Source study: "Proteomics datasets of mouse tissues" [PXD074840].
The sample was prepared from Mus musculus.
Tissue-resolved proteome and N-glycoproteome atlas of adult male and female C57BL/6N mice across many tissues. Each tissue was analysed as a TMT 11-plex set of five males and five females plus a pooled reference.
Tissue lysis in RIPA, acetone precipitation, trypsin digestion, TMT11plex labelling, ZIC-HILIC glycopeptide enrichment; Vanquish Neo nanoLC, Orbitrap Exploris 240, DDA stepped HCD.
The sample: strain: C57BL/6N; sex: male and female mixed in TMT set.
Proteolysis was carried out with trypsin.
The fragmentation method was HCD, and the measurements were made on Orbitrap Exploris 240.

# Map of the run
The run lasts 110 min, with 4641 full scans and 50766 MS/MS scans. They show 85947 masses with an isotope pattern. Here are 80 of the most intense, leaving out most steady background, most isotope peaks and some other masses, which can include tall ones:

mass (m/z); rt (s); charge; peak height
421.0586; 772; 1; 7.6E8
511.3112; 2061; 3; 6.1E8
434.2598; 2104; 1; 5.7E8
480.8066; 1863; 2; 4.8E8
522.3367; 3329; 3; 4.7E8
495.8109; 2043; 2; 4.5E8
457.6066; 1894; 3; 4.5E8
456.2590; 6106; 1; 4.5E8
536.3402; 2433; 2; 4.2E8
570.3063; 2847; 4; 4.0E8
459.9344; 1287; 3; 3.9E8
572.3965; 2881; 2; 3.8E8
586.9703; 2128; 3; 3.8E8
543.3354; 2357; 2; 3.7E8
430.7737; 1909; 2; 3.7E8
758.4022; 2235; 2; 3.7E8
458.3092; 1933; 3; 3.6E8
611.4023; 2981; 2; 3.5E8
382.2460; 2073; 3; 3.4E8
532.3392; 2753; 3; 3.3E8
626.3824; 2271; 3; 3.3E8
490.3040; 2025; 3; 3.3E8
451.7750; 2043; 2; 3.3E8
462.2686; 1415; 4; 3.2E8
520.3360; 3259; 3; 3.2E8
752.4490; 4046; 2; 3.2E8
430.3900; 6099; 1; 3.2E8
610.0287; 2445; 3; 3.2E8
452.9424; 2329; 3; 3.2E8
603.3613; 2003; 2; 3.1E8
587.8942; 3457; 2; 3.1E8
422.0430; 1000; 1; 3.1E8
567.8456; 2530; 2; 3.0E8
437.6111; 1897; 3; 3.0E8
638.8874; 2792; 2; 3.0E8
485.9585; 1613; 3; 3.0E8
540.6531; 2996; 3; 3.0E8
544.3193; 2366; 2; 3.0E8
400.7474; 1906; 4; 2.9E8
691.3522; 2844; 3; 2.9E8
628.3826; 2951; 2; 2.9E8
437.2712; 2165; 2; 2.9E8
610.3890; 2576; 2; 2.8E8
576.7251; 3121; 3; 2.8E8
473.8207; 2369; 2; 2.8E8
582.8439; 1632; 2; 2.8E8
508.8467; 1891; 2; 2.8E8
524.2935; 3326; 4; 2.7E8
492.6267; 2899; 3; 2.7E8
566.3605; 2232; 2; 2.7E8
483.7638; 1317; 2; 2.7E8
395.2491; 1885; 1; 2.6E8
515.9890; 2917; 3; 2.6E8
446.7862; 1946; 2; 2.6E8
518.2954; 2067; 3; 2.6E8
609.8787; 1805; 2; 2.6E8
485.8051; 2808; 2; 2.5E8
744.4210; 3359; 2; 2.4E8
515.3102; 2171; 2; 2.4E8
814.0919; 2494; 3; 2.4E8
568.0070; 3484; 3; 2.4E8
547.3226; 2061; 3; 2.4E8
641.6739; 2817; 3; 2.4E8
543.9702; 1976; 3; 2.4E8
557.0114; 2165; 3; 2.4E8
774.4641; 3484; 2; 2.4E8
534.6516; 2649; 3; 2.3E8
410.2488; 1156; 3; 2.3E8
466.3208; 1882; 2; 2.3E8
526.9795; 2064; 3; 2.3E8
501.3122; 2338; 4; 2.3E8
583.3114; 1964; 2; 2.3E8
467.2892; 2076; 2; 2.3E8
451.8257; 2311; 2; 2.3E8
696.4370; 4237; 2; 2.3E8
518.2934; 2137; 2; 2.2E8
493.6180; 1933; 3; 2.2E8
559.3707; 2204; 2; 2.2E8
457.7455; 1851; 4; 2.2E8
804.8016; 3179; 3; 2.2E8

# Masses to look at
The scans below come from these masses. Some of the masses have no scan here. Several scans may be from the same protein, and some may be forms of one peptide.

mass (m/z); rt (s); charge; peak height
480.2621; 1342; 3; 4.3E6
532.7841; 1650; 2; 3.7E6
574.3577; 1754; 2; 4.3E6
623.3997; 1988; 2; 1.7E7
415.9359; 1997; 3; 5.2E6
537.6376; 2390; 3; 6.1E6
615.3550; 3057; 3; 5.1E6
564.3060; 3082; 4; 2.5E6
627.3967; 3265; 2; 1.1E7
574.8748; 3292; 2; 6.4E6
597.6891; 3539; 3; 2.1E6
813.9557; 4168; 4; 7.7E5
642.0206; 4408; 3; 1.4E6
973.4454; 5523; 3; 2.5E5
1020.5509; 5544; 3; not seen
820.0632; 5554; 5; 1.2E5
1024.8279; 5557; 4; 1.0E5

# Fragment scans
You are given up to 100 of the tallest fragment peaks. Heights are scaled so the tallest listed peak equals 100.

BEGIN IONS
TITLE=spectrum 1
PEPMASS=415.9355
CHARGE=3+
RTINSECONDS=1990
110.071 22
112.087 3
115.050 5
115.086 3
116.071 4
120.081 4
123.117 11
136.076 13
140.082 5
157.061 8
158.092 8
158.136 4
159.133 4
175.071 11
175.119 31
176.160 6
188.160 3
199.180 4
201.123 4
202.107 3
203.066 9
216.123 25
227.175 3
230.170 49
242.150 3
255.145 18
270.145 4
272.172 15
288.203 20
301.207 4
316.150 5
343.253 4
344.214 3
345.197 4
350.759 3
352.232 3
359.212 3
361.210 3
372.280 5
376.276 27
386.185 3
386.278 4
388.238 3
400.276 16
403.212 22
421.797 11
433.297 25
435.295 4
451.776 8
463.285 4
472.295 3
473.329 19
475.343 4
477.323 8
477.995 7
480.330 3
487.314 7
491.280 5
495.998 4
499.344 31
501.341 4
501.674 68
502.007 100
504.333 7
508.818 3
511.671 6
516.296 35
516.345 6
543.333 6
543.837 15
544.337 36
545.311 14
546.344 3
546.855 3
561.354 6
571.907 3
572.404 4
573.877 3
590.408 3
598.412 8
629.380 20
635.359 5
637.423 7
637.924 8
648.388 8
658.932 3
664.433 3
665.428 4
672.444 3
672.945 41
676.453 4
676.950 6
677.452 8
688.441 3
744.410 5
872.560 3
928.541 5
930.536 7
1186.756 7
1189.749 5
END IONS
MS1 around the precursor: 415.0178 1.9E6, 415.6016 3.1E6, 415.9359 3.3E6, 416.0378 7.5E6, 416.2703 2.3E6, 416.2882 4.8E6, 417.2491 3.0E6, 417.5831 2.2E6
Assigned peaks:
tag ion	230.170
b(1)	301.207
a(2)	372.280
y(1)	376.276
b(2)	400.276
y(2)	433.297
b(3)	499.344
y(3)	504.333
y(4)	561.354
b(4)	598.412
y(5)	648.388
Peptide: [TMT6plex]-AVVVSGAGK[TMT6plex]
Estimated confidence: very strong, 99%
From: Delta(3,5)-Delta(2,4)-dienoyl-CoA isomerase, mitochondrial (Ech1, O35459)

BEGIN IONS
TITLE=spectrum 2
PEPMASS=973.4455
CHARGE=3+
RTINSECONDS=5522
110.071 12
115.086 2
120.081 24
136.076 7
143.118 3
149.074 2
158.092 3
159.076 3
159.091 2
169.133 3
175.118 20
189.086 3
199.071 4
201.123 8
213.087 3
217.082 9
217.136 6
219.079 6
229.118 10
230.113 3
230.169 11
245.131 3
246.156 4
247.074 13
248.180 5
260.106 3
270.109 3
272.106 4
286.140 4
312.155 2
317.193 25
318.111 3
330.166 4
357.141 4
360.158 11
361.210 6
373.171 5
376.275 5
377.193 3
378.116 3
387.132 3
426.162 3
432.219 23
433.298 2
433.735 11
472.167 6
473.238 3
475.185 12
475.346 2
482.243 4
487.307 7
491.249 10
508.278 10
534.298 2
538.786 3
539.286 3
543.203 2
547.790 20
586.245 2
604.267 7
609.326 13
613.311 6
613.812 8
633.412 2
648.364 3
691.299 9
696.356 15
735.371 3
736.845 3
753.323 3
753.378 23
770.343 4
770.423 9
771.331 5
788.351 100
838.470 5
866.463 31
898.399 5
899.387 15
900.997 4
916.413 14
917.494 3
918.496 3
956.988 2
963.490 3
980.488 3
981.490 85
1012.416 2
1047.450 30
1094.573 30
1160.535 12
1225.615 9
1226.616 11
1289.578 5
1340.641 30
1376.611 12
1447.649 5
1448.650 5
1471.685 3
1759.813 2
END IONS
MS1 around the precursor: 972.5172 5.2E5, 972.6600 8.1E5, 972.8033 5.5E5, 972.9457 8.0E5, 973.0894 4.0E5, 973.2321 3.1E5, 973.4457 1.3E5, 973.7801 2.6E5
Assigned peaks:
immonium F	120.081
y(1)-NH3	158.092
AS internal	159.076
y(1)	175.118
TS internal	189.086
SE-H2O internal	199.071
ID-CO internal	201.123
SE internal	217.082
LM-CO internal	217.136
MD-CO internal	219.079
ID internal	229.118
tag ion	230.169
LM internal	245.131
y(2)	246.156
MD internal	247.074
MQ internal	260.106
GID internal	286.140
SEL-H2O internal	312.155
y(3)	317.193
DMA internal	318.111
SEL internal	330.166
PSGD internal	357.141
DLM internal	360.158
b(1)	361.210
SGID internal	373.171
MDM internal	378.116
y(4)	432.219
PSGDD internal	472.167
IDLM internal	473.238
DLMD internal	475.185
b(2)	508.278
PSGDDA internal	543.203
y(6)	604.267
b(3)	609.326
y(7)	691.299
b(4)	696.356
b(5)-H2O	735.371
b(5)	753.378
y(8)-H2O	770.343
y(8)-NH3	771.331
y(8)	788.351
a(6)	838.470
b(6)	866.463
y(9)-H2O	898.399
y(9)-NH3	899.387
y(9)	916.413
b(7)	981.490
y(10)	1047.450
b(8)	1094.573
y(11)	1160.535
b(9)	1225.615
b(9) isotope	1226.616
y(12)	1289.578
b(10)	1340.641
y(13)	1376.611
y(14)	1447.649
y(14) isotope	1448.650
b(11)	1471.685
Peptide: [TMT6plex]-MFTSGIDLMDMASELMQPSGDDAAR
Estimated confidence: very strong, 99%
From: Delta(3,5)-Delta(2,4)-dienoyl-CoA isomerase, mitochondrial (Ech1, O35459)

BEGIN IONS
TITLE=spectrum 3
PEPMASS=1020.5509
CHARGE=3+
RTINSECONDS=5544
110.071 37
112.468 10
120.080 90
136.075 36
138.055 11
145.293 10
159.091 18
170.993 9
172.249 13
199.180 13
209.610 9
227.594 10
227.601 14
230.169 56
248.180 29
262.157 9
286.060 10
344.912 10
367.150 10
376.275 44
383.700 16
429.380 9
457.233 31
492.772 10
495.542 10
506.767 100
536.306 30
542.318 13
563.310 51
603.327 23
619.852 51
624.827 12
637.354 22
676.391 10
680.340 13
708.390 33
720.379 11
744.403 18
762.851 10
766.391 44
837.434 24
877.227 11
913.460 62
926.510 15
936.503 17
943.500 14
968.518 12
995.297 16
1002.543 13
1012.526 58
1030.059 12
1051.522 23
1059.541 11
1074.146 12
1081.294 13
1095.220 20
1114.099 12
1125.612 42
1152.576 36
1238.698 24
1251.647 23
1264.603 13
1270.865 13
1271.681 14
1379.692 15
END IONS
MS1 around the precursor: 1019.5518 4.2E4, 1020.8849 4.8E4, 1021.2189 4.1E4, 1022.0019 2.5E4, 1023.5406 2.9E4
Assigned peaks:
immonium F	120.080
immonium Y	136.075
tag ion	230.169
y(1)	376.275
y(2)	536.306
b(4)	603.327
y(3)	637.354
y(4)	708.390
b(5)	766.391
y(5)	837.434
b(6)	913.460
y(6)	936.503
b(7)	1012.526
y(7)	1051.522
b(8)	1125.612
y(8)	1152.576
b(9)	1238.698
y(9)	1251.647
y(11)	1379.692
Peptide: [TMT6plex]-SASQYFVLLLLTDGAVTDVEATC[Carbamidomethyl]K[TMT6plex]
Estimated confidence: very strong, 99%
From: Copine-1 (Cpne1, Q8C166)

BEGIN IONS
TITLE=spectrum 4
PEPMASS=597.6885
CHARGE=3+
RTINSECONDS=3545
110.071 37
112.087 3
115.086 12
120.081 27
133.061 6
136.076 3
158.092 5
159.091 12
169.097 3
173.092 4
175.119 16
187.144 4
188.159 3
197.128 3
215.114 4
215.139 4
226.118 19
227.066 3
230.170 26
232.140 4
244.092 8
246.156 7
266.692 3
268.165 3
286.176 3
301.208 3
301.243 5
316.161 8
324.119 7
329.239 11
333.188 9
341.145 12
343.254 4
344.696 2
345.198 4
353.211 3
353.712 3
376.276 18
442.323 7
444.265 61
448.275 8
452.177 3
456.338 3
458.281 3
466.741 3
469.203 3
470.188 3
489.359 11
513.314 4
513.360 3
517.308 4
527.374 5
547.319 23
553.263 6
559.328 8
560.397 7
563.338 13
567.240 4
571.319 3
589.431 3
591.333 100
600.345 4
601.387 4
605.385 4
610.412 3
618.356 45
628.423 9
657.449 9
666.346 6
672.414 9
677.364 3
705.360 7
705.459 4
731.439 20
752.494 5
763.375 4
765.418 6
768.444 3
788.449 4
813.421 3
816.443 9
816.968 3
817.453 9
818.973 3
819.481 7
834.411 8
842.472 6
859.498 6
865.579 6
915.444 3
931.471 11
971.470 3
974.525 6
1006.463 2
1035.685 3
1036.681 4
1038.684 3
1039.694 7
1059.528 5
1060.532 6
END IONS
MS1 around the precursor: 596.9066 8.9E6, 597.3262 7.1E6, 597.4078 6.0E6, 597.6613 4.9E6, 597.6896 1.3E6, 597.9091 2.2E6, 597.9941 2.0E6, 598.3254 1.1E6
Assigned peaks: nothing assigned
Peptide: unidentified
A peptide near this m/z would explain some peaks: [TMT6plex]-VDFPQDQLATLTGR [z=3] - y(1) 175.119, y(2) 232.140, y(3) 333.188, b(2) 444.265, y(5) 547.319, b(3) 591.333, y(6) 618.356, y(7) 731.439, b(5) 816.443, y(8) 859.498, b(6) 931.471, y(9) 974.525, b(7) 1059.528

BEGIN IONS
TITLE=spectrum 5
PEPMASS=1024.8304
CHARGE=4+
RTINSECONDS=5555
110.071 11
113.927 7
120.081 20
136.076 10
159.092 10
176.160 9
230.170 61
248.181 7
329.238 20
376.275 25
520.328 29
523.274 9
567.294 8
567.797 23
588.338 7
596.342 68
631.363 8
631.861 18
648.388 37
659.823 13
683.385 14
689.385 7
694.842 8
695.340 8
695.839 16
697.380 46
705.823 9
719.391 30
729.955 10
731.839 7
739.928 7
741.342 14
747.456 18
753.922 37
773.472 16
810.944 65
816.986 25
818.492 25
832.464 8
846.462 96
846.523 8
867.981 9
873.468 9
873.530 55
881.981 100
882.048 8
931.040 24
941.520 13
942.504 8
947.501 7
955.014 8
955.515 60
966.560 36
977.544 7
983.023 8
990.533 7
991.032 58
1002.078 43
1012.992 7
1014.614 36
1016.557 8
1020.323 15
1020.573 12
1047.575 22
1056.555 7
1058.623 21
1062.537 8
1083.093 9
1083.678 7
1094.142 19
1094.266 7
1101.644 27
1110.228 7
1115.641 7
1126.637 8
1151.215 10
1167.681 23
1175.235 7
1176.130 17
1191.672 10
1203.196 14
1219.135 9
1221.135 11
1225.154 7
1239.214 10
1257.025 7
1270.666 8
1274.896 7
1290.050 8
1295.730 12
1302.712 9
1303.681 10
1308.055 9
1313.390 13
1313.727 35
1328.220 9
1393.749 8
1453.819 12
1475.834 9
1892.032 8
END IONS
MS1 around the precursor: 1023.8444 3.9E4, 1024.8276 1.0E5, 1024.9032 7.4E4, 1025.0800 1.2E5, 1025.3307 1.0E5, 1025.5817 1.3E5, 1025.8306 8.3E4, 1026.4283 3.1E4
Assigned peaks:
immonium F	120.081
tag ion	230.170
b(1)	329.238
y(1)	376.275
y(3)	520.328
b(6)(2+)	596.342
y(4)-NH3	631.363
b(7)(2+)	631.861
y(4)	648.388
b(8)(2+)	697.380
b(4)	719.391
y(10)(2+)	729.955
y(5)	747.456
b(9)(2+)	753.922
y(11)(2+)	773.472
b(10)(2+)	810.944
y(12)(2+)	816.986
y(6)	818.492
b(11)(2+)	846.462
b(12)-NH3(2+)	873.468
y(13)(2+)	873.530
b(12)(2+)	881.981
y(14)(2+)	931.040
b(13)(2+)	955.515
y(15)(2+)	966.560
b(14)(2+)	991.032
y(16)(2+)	1002.078
y(8)	1014.614
p-H2O(4+)	1020.323
p-NH3(4+)	1020.573
b(15)(2+)	1047.575
y(17)(2+)	1058.623
b(16)(2+)	1083.093
y(18)(2+)	1094.142
y(9)	1101.644
y(27)(3+)	1126.637
y(19)(2+)	1167.681
b(18)(2+)	1176.130
b(6)	1191.672
y(20)(2+)	1203.196
y(22)(2+)	1295.730
b(8)	1393.749
Peptide: [TMT6plex]-VFQDK[TMT6plex]DAMLNAAFALAADISSK[TMT6plex]SPVAVQGSK[TMT6plex]
Estimated confidence: very strong, 99%
From: Delta(3,5)-Delta(2,4)-dienoyl-CoA isomerase, mitochondrial (Ech1, O35459)

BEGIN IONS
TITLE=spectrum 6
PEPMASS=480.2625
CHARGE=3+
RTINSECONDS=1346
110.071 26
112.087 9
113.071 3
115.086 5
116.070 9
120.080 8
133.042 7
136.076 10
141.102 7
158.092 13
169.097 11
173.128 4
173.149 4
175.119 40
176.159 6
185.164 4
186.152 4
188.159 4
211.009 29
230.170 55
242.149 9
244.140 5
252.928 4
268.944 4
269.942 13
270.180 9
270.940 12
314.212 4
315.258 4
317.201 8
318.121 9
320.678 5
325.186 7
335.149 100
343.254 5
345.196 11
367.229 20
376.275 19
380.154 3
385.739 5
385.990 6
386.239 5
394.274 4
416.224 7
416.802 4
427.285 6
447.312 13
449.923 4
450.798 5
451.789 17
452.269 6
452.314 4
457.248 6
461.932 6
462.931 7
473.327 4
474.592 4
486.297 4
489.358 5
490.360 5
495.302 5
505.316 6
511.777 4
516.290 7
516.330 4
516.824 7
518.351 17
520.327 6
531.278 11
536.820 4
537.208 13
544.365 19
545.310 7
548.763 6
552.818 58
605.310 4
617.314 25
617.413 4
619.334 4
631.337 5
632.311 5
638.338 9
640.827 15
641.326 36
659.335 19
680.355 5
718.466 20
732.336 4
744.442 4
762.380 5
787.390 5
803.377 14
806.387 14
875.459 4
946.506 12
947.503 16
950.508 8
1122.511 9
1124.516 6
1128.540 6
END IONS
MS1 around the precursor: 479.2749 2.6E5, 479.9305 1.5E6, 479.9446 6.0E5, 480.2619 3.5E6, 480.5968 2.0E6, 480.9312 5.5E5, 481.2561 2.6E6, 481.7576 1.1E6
Assigned peaks:
immonium R-NH3	112.087
immonium C(cam)	133.042
y(1)-NH3	158.092
y(1)	175.119
tag ion	230.170
a(1)	315.258
y(2)-NH3	318.121
y(2)	335.149
b(1)	343.254
b(3)(2+)	394.274
b(4)(2+)	451.789
b(5)-H2O(2+)	486.297
b(5)(2+)	495.302
y(4)	537.208
y(7)(2+)	548.763
b(6)(2+)	552.818
Peptide: [TMT6plex]-ISK[TMT6plex]DSDC[Carbamidomethyl]R
Estimated confidence: very strong, 99%
From: Delta(3,5)-Delta(2,4)-dienoyl-CoA isomerase, mitochondrial (Ech1, O35459)

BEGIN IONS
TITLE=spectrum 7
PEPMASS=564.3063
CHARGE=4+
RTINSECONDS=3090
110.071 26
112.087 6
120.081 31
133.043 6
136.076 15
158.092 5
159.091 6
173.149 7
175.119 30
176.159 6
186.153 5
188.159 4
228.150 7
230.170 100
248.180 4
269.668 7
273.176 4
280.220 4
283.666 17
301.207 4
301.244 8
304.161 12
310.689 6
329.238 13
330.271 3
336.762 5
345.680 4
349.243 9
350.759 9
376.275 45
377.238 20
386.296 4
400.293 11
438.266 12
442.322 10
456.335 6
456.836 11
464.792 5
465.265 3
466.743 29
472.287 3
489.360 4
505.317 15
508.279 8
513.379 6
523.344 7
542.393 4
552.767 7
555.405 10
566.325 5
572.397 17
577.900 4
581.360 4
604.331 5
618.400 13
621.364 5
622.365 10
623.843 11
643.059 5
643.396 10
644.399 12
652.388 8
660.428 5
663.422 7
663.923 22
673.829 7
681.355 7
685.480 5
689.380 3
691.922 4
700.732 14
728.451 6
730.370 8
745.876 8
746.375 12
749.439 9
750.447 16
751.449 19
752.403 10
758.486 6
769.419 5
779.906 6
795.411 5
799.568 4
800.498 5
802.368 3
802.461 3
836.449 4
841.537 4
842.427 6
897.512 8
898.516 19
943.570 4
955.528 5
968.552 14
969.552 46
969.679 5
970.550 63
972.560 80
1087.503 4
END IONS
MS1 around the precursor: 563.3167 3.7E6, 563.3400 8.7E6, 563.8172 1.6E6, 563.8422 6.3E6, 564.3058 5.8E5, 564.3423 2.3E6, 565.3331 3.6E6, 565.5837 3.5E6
Assigned peaks:
immonium H	110.071
immonium R-NH3	112.087
immonium F	120.081
immonium Y	136.076
y(1)-NH3	158.092
y(1)	175.119
tag ion	230.170
b(3)(2+)	283.666
b(1)	301.207
b(2)	438.266
b(3)	566.325
y(8)(2+)	623.843
y(9)(2+)	681.355
y(10)(2+)	745.876
y(10)(2+) isotope	746.375
y(11)(2+)	795.411
Peptide: [TMT6plex]-AHQVVEDGYEFFAK[TMT6plex]R
Estimated confidence: very strong, 99%
From: Serine/threonine-protein phosphatase PP1-beta catalytic subunit (Ppp1cb, P62141) (or a close relative)

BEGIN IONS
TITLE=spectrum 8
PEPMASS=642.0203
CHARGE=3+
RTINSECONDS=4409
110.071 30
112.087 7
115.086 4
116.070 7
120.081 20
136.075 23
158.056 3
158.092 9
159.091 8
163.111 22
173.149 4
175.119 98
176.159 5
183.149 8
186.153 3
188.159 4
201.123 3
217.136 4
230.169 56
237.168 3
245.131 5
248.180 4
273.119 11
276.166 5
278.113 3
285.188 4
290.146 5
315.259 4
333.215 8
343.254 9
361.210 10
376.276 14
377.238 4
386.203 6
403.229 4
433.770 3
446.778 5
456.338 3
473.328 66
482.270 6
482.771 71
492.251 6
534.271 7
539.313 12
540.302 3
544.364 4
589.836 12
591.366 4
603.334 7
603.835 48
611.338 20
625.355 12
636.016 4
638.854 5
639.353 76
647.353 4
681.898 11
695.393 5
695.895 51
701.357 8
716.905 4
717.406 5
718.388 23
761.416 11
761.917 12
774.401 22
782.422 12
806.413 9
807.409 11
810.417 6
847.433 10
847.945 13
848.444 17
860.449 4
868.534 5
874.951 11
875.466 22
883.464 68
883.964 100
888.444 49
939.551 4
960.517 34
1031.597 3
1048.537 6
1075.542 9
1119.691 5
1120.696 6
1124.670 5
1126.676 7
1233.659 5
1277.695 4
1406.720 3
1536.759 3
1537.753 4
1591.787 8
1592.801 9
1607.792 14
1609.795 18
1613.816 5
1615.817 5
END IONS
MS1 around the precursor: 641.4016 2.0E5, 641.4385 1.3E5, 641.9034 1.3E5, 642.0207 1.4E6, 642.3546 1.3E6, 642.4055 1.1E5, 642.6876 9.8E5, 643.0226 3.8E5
Assigned peaks:
immonium R-NH3	112.087
y(1)-NH3	158.092
y(1)	175.119
tag ion	230.169
y(2)-NH3	273.119
y(2)	290.146
a(1)	333.215
b(1)	361.210
y(3)-NH3	386.203
y(3)	403.229
b(4)(2+)	482.771
b(2)	492.251
y(4)	534.271
b(5)(2+)	539.313
b(6)(2+)	603.835
p-H2O(3+)	636.016
b(7)(2+)	639.353
y(5)	647.353
b(8)(2+)	695.895
y(6)-NH3	701.357
y(10)(2+)	716.905
y(10)(2+) isotope	717.406
y(6)	718.388
b(9)(2+)	761.416
b(9)(2+) isotope	761.917
y(11)(2+)	782.422
y(7)	847.433
b(11)(2+)	875.466
y(8)	960.517
y(9)	1075.542
b(7)	1277.695
Peptide: [TMT6plex]-MMK[TMT6plex]DLEALMLDR
Estimated confidence: very strong, 99%
From: Phosphoglucomutase-1 (Pgm1, Q9D0F9)

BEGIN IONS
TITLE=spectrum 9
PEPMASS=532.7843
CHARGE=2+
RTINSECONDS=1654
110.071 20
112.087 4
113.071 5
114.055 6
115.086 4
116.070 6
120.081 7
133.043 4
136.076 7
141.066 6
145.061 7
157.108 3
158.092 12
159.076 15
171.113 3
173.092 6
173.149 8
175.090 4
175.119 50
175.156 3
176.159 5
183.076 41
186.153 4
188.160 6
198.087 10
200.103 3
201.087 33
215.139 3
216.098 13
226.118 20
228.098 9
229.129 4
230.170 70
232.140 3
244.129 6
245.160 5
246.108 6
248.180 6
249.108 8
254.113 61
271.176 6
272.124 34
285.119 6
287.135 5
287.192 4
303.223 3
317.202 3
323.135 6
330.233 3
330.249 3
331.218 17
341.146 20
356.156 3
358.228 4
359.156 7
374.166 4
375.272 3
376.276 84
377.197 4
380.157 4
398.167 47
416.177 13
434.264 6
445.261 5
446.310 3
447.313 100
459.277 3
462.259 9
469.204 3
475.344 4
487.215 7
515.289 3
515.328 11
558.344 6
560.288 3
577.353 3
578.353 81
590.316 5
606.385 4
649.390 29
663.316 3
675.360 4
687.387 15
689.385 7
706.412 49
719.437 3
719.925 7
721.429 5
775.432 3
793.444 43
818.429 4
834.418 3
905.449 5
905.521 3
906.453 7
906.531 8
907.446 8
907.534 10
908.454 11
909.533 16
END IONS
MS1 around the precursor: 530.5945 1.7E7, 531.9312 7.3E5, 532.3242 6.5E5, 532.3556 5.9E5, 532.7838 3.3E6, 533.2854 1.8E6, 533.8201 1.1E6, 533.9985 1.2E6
Assigned peaks:
b(1)	114.055
SA-H2O internal	141.066
SG internal	145.061
SA internal	159.076
a(2)	173.092
b(2)-H2O	183.076
ASG-H2O internal	198.087
b(2)	201.087
ASG internal	216.098
SAS-H2O internal	228.098
tag ion	230.170
a(3)	244.129
SAS internal	246.108
b(3)-H2O	254.113
b(3)	272.124
ASGA internal	287.135
b(4)-H2O	341.146
b(4)	359.156
y(1)	376.276
b(5)-H2O	398.167
b(5)	416.177
y(2)	447.313
b(6)-H2O	469.204
b(6)	487.215
y(3)	578.353
y(4)	649.390
y(5)-NH3	689.385
y(5)	706.412
y(6)-H2O	775.432
y(6)	793.444
Peptide: [Acetyl]-ASASGAMAK[TMT6plex]
Estimated confidence: very strong, 99%
From: Vesicle-associated membrane protein-associated protein A (Vapa, Q9WV55)

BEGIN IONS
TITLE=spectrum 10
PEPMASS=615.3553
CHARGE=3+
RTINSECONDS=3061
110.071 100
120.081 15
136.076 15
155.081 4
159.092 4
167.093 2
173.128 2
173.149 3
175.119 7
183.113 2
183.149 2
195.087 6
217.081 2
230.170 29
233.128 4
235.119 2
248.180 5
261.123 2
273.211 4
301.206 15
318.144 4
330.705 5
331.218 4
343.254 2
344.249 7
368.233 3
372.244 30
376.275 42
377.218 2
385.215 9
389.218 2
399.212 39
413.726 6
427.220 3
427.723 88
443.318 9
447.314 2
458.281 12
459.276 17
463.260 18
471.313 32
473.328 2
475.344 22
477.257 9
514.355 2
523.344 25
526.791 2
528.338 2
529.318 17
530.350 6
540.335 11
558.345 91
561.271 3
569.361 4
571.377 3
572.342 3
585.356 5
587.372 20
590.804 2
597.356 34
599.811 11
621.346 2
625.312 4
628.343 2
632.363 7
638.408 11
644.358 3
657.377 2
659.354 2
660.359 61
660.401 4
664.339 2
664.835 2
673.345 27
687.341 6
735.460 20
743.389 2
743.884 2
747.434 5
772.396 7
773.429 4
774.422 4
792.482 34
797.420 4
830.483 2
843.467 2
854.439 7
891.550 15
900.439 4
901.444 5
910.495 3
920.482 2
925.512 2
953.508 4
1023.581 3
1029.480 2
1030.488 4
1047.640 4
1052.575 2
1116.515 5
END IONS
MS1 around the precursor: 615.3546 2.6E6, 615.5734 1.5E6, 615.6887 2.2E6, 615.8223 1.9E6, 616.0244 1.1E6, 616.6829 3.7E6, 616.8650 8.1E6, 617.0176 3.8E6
Assigned peaks:
immonium H	110.071
immonium Y	136.076
GP internal	155.081
HG-CO internal	167.093
HG internal	195.087
tag ion	230.170
PY-CO internal	233.128
PY internal	261.123
GPY internal	318.144
b(1)	343.254
y(4)(2+)	368.233
y(1)	376.275
b(5)(2+)	399.212
b(6)(2+)	427.723
b(2)	458.281
y(2)	475.344
b(7)(2+)	477.257
b(8)(2+)	526.791
b(3)	529.318
a(4)	632.363
y(3)	638.408
b(4)	660.359
y(4)	735.460
y(5)	792.482
b(5)	797.420
b(6)	854.439
y(6)	891.550
a(7)	925.512
b(7)	953.508
y(8)	1047.640
b(8)	1052.575
Peptide: [TMT6plex]-IDAMHGVVGPYVK[TMT6plex]
Estimated confidence: very strong, 99%
From: Phosphoglucomutase-1 (Pgm1, Q9D0F9)

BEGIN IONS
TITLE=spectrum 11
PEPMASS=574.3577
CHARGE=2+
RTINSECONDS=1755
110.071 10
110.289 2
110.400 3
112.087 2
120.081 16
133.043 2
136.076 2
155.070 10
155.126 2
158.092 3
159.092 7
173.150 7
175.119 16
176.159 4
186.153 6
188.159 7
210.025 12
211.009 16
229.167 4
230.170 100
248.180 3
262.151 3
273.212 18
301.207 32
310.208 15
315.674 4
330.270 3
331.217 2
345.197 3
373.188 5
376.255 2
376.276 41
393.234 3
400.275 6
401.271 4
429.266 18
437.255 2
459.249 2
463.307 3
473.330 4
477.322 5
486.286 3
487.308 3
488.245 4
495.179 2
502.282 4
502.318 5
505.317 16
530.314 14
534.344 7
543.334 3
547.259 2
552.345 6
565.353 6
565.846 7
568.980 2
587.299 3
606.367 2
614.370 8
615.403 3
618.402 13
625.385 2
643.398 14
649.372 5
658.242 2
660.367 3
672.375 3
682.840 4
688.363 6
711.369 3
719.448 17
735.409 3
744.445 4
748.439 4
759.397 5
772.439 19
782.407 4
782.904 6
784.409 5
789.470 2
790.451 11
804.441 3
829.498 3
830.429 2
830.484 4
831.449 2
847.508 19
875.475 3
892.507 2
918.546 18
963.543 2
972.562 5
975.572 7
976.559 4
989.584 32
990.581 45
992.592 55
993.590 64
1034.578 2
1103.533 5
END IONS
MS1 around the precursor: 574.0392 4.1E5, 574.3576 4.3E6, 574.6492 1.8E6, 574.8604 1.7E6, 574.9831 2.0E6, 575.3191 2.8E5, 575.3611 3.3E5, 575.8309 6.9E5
Assigned peaks:
tag ion	230.170
a(1)	273.212
b(1)	301.207
y(1)	376.276
b(2)	400.275
y(2)	463.307
y(3)	534.344
p-H2O(2+)	565.353
p-NH3(2+)	565.846
b(4)	614.370
y(4)	649.372
a(6)	744.445
y(5)	748.439
b(6)	772.439
y(6)-H2O	829.498
y(6)-NH3	830.484
y(6)	847.508
Peptide: [TMT6plex]-AVVDASK[TMT6plex]
Estimated confidence: strong, 90%
From: Copine-1 (Cpne1, Q8C166)
Likely co-fragmented peptide: [TMT6plex]-ASGGWAAASDSRK[TMT6plex] [z=3] - b(4) 502.282, b(5) 688.363, b(6) 759.397, y(6) 892.507, y(7) 963.543, y(8) 1034.578, b(10) 1103.533

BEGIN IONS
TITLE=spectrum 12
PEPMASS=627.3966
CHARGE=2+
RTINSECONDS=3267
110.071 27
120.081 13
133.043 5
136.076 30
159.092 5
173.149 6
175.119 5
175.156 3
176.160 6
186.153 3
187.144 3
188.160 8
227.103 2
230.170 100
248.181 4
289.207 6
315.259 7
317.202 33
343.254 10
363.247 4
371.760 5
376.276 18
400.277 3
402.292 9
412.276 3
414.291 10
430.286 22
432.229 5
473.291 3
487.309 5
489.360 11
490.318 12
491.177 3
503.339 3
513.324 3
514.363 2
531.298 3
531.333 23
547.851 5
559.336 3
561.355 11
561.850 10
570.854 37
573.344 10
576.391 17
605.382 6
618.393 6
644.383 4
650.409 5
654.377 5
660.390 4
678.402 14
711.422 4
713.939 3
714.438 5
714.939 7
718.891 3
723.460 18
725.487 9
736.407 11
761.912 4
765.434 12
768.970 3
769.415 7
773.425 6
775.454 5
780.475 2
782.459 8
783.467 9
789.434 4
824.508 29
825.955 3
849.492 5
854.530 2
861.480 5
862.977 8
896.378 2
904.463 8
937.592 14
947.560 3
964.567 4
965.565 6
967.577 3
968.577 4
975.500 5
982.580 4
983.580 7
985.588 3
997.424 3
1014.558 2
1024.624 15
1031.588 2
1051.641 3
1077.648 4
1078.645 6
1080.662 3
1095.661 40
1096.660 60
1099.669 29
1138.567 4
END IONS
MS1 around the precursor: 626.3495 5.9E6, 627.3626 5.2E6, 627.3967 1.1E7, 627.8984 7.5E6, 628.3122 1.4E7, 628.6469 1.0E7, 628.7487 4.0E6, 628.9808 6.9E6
Assigned peaks:
immonium F	120.081
tag ion	230.170
a(1)	289.207
b(1)	317.202
a(2)	402.292
b(2)-H2O	412.276
b(2)	430.286
y(2)	489.360
a(3)	503.339
b(3)-H2O	513.324
b(3)	531.333
b(6)(2+)	561.850
y(3)	576.391
p-H2O(2+)	618.393
a(4)	650.409
b(4)-H2O	660.390
b(4)	678.402
y(4)	723.460
b(5)	765.434
y(5)	824.508
y(6)	937.592
Peptide: [TMT6plex]-SITFSK[TMT6plex]L
Estimated confidence: very strong, 98%
From: Delta(3,5)-Delta(2,4)-dienoyl-CoA isomerase, mitochondrial (Ech1, O35459)
Likely co-fragmented peptide: [TMT6plex]-ITEYLC[Carbamidomethyl]EPLRK[TMT6plex] [z=3] - y(1) 376.276, b(3) 573.344, b(4) 736.407, b(5) 849.492, y(6) 1031.588, b(7) 1138.567

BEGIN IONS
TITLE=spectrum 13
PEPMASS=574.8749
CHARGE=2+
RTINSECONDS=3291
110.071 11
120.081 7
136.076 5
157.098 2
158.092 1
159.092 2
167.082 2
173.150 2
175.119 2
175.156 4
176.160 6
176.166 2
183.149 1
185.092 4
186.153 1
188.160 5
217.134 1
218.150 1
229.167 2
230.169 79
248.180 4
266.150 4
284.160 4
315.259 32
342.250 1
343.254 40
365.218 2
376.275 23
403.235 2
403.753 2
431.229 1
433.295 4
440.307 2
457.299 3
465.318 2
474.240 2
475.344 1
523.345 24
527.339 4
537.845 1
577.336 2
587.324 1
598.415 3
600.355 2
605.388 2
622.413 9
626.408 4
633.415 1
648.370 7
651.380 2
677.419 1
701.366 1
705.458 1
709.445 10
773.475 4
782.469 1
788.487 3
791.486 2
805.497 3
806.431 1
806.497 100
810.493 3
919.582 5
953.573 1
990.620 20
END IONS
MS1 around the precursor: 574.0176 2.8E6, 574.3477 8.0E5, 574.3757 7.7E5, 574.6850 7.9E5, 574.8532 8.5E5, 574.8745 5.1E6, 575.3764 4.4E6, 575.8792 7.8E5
Assigned peaks: nothing assigned
Peptide: unassigned

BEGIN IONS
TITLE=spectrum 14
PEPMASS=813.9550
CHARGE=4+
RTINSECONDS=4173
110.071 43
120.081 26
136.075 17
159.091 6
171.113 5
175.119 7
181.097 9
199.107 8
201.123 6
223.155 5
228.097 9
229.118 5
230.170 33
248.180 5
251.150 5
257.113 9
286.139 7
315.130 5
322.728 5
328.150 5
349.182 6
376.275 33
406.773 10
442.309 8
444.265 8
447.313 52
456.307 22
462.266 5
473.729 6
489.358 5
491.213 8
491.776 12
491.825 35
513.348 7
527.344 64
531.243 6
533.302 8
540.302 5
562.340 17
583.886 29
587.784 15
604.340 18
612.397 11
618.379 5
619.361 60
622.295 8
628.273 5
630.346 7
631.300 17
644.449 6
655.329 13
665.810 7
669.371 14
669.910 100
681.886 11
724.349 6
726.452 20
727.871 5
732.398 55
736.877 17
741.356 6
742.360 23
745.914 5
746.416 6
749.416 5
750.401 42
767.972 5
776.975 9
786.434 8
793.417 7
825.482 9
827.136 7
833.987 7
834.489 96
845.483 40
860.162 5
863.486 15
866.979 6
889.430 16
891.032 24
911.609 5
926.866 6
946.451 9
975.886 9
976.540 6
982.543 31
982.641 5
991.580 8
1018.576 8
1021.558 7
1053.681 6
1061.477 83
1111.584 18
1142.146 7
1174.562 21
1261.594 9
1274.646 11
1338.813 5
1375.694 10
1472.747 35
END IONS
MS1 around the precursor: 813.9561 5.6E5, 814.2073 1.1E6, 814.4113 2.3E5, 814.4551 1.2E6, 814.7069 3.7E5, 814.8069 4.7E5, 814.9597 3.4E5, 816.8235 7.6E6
Assigned peaks:
immonium H	110.071
immonium Y	136.075
AV internal	171.113
y(1)	175.119
PT-H2O internal	181.097
PT internal	199.107
LS internal	201.123
HI-CO internal	223.155
DL internal	229.118
tag ion	230.170
HI internal	251.150
LGD internal	286.139
b(2)(2+)	322.728
y(3)	349.182
b(4)(2+)	406.773
b(5)(2+)	456.307
y(4)	462.266
PTYE internal	491.213
y(9)(2+)	491.776
b(6)(2+)	491.825
b(7)(2+)	527.344
y(5)	533.302
b(8)(2+)	583.886
y(6)	604.340
b(9)(2+)	612.397
PTYEH internal	628.273
b(2)	644.449
b(10)(2+)	669.910
b(11)(2+)	726.452
y(13)-H2O(2+)	727.871
y(7)	732.398
y(13)(2+)	736.877
PTYEHI internal	741.356
b(12)-H2O(2+)	767.972
b(12)(2+)	776.975
y(14)(2+)	793.417
b(13)-H2O(2+)	825.482
b(13)(2+)	834.489
y(8)	845.483
b(14)(2+)	891.032
b(5)	911.609
y(9)	982.543
b(6)	982.641
b(7)	1053.681
y(10)	1111.584
y(11)	1274.646
b(10)	1338.813
y(12)	1375.694
y(13)	1472.747
Peptide: [TMT6plex]-GK[TMT6plex]PAVAALGDLTDLPTYEHIQAALSSR
Estimated confidence: very strong, 99%
From: Mitochondrial-processing peptidase subunit alpha (Pmpca, Q9DC61)
Likely co-fragmented peptide: [TMT6plex]-YFDSFGDLSSASAIMGNAK[TMT6plex] [z=3] - y(1) 376.275, y(2) 447.313, b(2) 540.302, y(4) 618.379, b(3) 655.329, b(4) 742.360, y(5) 749.416, b(5) 889.430, b(6) 946.451, b(7) 1061.477, b(8) 1174.562, b(9) 1261.594

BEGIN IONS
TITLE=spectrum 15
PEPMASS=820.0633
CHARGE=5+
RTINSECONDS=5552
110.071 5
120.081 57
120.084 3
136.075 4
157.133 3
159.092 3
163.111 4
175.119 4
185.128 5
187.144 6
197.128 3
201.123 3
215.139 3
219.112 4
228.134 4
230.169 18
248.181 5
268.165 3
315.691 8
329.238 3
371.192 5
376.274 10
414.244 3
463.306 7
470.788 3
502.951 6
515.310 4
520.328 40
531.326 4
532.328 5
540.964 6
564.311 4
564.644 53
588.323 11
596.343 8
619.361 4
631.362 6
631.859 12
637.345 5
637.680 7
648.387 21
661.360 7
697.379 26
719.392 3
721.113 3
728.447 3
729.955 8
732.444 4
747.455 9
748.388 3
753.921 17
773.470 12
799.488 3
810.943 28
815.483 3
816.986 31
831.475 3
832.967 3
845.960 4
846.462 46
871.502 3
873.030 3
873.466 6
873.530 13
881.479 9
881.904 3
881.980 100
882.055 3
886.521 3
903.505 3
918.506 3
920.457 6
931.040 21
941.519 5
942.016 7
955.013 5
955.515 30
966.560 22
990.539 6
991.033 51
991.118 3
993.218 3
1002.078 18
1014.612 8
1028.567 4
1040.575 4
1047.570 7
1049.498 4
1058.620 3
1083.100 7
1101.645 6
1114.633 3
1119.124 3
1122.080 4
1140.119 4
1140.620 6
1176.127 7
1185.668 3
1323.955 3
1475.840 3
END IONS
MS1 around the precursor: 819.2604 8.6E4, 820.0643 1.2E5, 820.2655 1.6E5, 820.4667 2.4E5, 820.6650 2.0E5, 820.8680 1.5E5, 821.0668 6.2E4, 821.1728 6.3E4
Same neutral mass as scan 5, at another charge and at about the same time. Shared peaks include that scan's y(10)(2+), y(11)(2+), y(12)(2+), y(13)(2+), y(14)(2+), y(15)(2+), y(16)(2+) and y(17)(2+).
Assigned peaks:
immonium F	120.081
AL-CO internal	157.133
AL internal	185.128
PV internal	197.128
IS internal	201.123
AF internal	219.112
LN internal	228.134
tag ion	230.169
PVA internal	268.165
y(4)-H2O(2+)	315.691
b(1)	329.238
LAAD internal	371.192
y(1)	376.274
y(2)	463.306
y(3)	520.328
SSK[TMT6plex] internal	532.328
b(6)(2+)	596.343
SSK[TMT6plex]S internal	619.361
y(4)-NH3	631.362
b(7)(2+)	631.859
y(4)	648.387
b(8)(2+)	697.379
b(4)	719.392
y(10)(2+)	729.955
y(5)	747.455
b(9)(2+)	753.921
y(11)(2+)	773.470
b(10)(2+)	810.943
y(12)(2+)	816.986
b(11)(2+)	846.462
b(12)-NH3(2+)	873.466
y(13)(2+)	873.530
b(12)(2+)	881.980
y(14)(2+)	931.040
b(13)(2+)	955.515
y(15)(2+)	966.560
b(14)(2+)	991.033
y(16)(2+)	1002.078
y(8)	1014.612
b(15)(2+)	1047.570
y(17)(2+)	1058.620
b(16)(2+)	1083.100
y(9)	1101.645
b(18)(2+)	1176.127
Peptide: [TMT6plex]-VFQDK[TMT6plex]DAMLNAAFALAADISSK[TMT6plex]SPVAVQGSK[TMT6plex]
Estimated confidence: very strong, 99%
From: Delta(3,5)-Delta(2,4)-dienoyl-CoA isomerase, mitochondrial (Ech1, O35459)

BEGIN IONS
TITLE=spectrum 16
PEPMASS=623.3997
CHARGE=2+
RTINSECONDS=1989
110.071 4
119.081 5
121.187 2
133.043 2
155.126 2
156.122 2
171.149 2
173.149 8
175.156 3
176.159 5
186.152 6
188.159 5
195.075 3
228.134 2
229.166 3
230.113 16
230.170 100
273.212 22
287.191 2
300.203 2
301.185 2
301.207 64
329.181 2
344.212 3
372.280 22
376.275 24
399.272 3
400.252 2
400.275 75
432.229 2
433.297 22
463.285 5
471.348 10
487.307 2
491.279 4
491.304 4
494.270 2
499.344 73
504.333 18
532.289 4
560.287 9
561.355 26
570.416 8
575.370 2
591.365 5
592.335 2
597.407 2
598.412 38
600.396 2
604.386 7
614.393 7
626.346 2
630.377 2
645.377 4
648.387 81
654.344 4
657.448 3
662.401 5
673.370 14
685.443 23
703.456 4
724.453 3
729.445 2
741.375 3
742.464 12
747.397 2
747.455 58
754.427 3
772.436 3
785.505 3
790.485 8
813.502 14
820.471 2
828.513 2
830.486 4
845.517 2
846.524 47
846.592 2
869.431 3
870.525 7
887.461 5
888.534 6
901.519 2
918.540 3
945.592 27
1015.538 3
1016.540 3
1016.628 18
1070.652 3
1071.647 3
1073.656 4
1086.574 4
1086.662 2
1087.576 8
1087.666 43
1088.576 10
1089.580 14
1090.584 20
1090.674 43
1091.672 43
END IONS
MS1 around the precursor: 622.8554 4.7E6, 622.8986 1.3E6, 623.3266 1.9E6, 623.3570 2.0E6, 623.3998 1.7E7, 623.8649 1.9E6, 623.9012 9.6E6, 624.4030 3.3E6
Same neutral mass as scan 1, at another charge and at about the same time. Recurring here: that scan's b(2), b(3), b(4), y(1), y(2), y(3), y(4) and y(5).
Assigned peaks:
tag ion	230.170
a(1)	273.212
b(1)	301.207
a(2)	372.280
y(1)	376.275
b(2)	400.275
y(2)	433.297
a(3)	471.348
y(3)-NH3	487.307
b(3)	499.344
y(3)	504.333
y(4)	561.355
a(4)	570.416
b(4)	598.412
p-H2O(2+)	614.393
y(5)-H2O	630.377
y(5)	648.387
a(5)	657.448
b(5)	685.443
b(6)-H2O	724.453
y(6)-H2O	729.445
b(6)	742.464
y(6)	747.455
a(7)	785.505
b(7)	813.502
y(7)-H2O	828.513
y(7)	846.524
b(8)	870.525
y(8)	945.592
Peptide: [TMT6plex]-AVVVSGAGK[TMT6plex]
Estimated confidence: very strong, 99%
From: Delta(3,5)-Delta(2,4)-dienoyl-CoA isomerase, mitochondrial (Ech1, O35459)
Likely co-fragmented peptide: [TMT6plex]-GGFYSQK[TMT6plex] [z=2] - b(2) 344.212, b(3) 491.279, y(3) 591.365, b(4) 654.344, b(5) 741.375, y(4) 754.427, b(6) 869.431

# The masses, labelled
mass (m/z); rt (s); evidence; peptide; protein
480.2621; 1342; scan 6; [TMT6plex]-ISK[TMT6plex]DSDC[Carbamidomethyl]R; Ech1
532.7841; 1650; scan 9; [Acetyl]-ASASGAMAK[TMT6plex]; Vapa
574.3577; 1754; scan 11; [TMT6plex]-AVVDASK[TMT6plex]; Cpne1
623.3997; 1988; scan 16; [TMT6plex]-AVVVSGAGK[TMT6plex]; Ech1
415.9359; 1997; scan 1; [TMT6plex]-AVVVSGAGK[TMT6plex]; Ech1
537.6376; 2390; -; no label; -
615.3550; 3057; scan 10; [TMT6plex]-IDAMHGVVGPYVK[TMT6plex]; Pgm1
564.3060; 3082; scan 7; [TMT6plex]-AHQVVEDGYEFFAK[TMT6plex]R; Ppp1cb (or a close relative)
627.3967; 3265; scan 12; [TMT6plex]-SITFSK[TMT6plex]L; Ech1
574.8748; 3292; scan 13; no label; -
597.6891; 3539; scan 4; no label; -
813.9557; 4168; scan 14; [TMT6plex]-GK[TMT6plex]PAVAALGDLTDLPTYEHIQAALSSR; Pmpca
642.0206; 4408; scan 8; [TMT6plex]-MMK[TMT6plex]DLEALMLDR; Pgm1
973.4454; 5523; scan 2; [TMT6plex]-MFTSGIDLMDMASELMQPSGDDAAR; Ech1
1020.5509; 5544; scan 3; [TMT6plex]-SASQYFVLLLLTDGAVTDVEATC[Carbamidomethyl]K[TMT6plex]; Cpne1
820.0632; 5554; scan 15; [TMT6plex]-VFQDK[TMT6plex]DAMLNAAFALAADISSK[TMT6plex]SPVAVQGSK[TMT6plex]; Ech1
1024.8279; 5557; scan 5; [TMT6plex]-VFQDK[TMT6plex]DAMLNAAFALAADISSK[TMT6plex]SPVAVQGSK[TMT6plex]; Ech1

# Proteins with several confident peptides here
- Scans 1, 2, 5, 6, 12, 15 and 16: 5 peptides of Delta(3,5)-Delta(2,4)-dienoyl-CoA isomerase, mitochondrial (Ech1, O35459). These scans cover residues 95-136, 245-275 and 321-327 of its 327 residues.
- Scans 3 and 11: 2 peptides of Copine-1 (Cpne1, Q8C166). These scans cover residues 409-439 of its 536 residues.
- Scans 8 and 10: 2 peptides of Phosphoglucomutase-1 (Pgm1, Q9D0F9). These scans cover residues 222-234 and 441-452 of its 562 residues.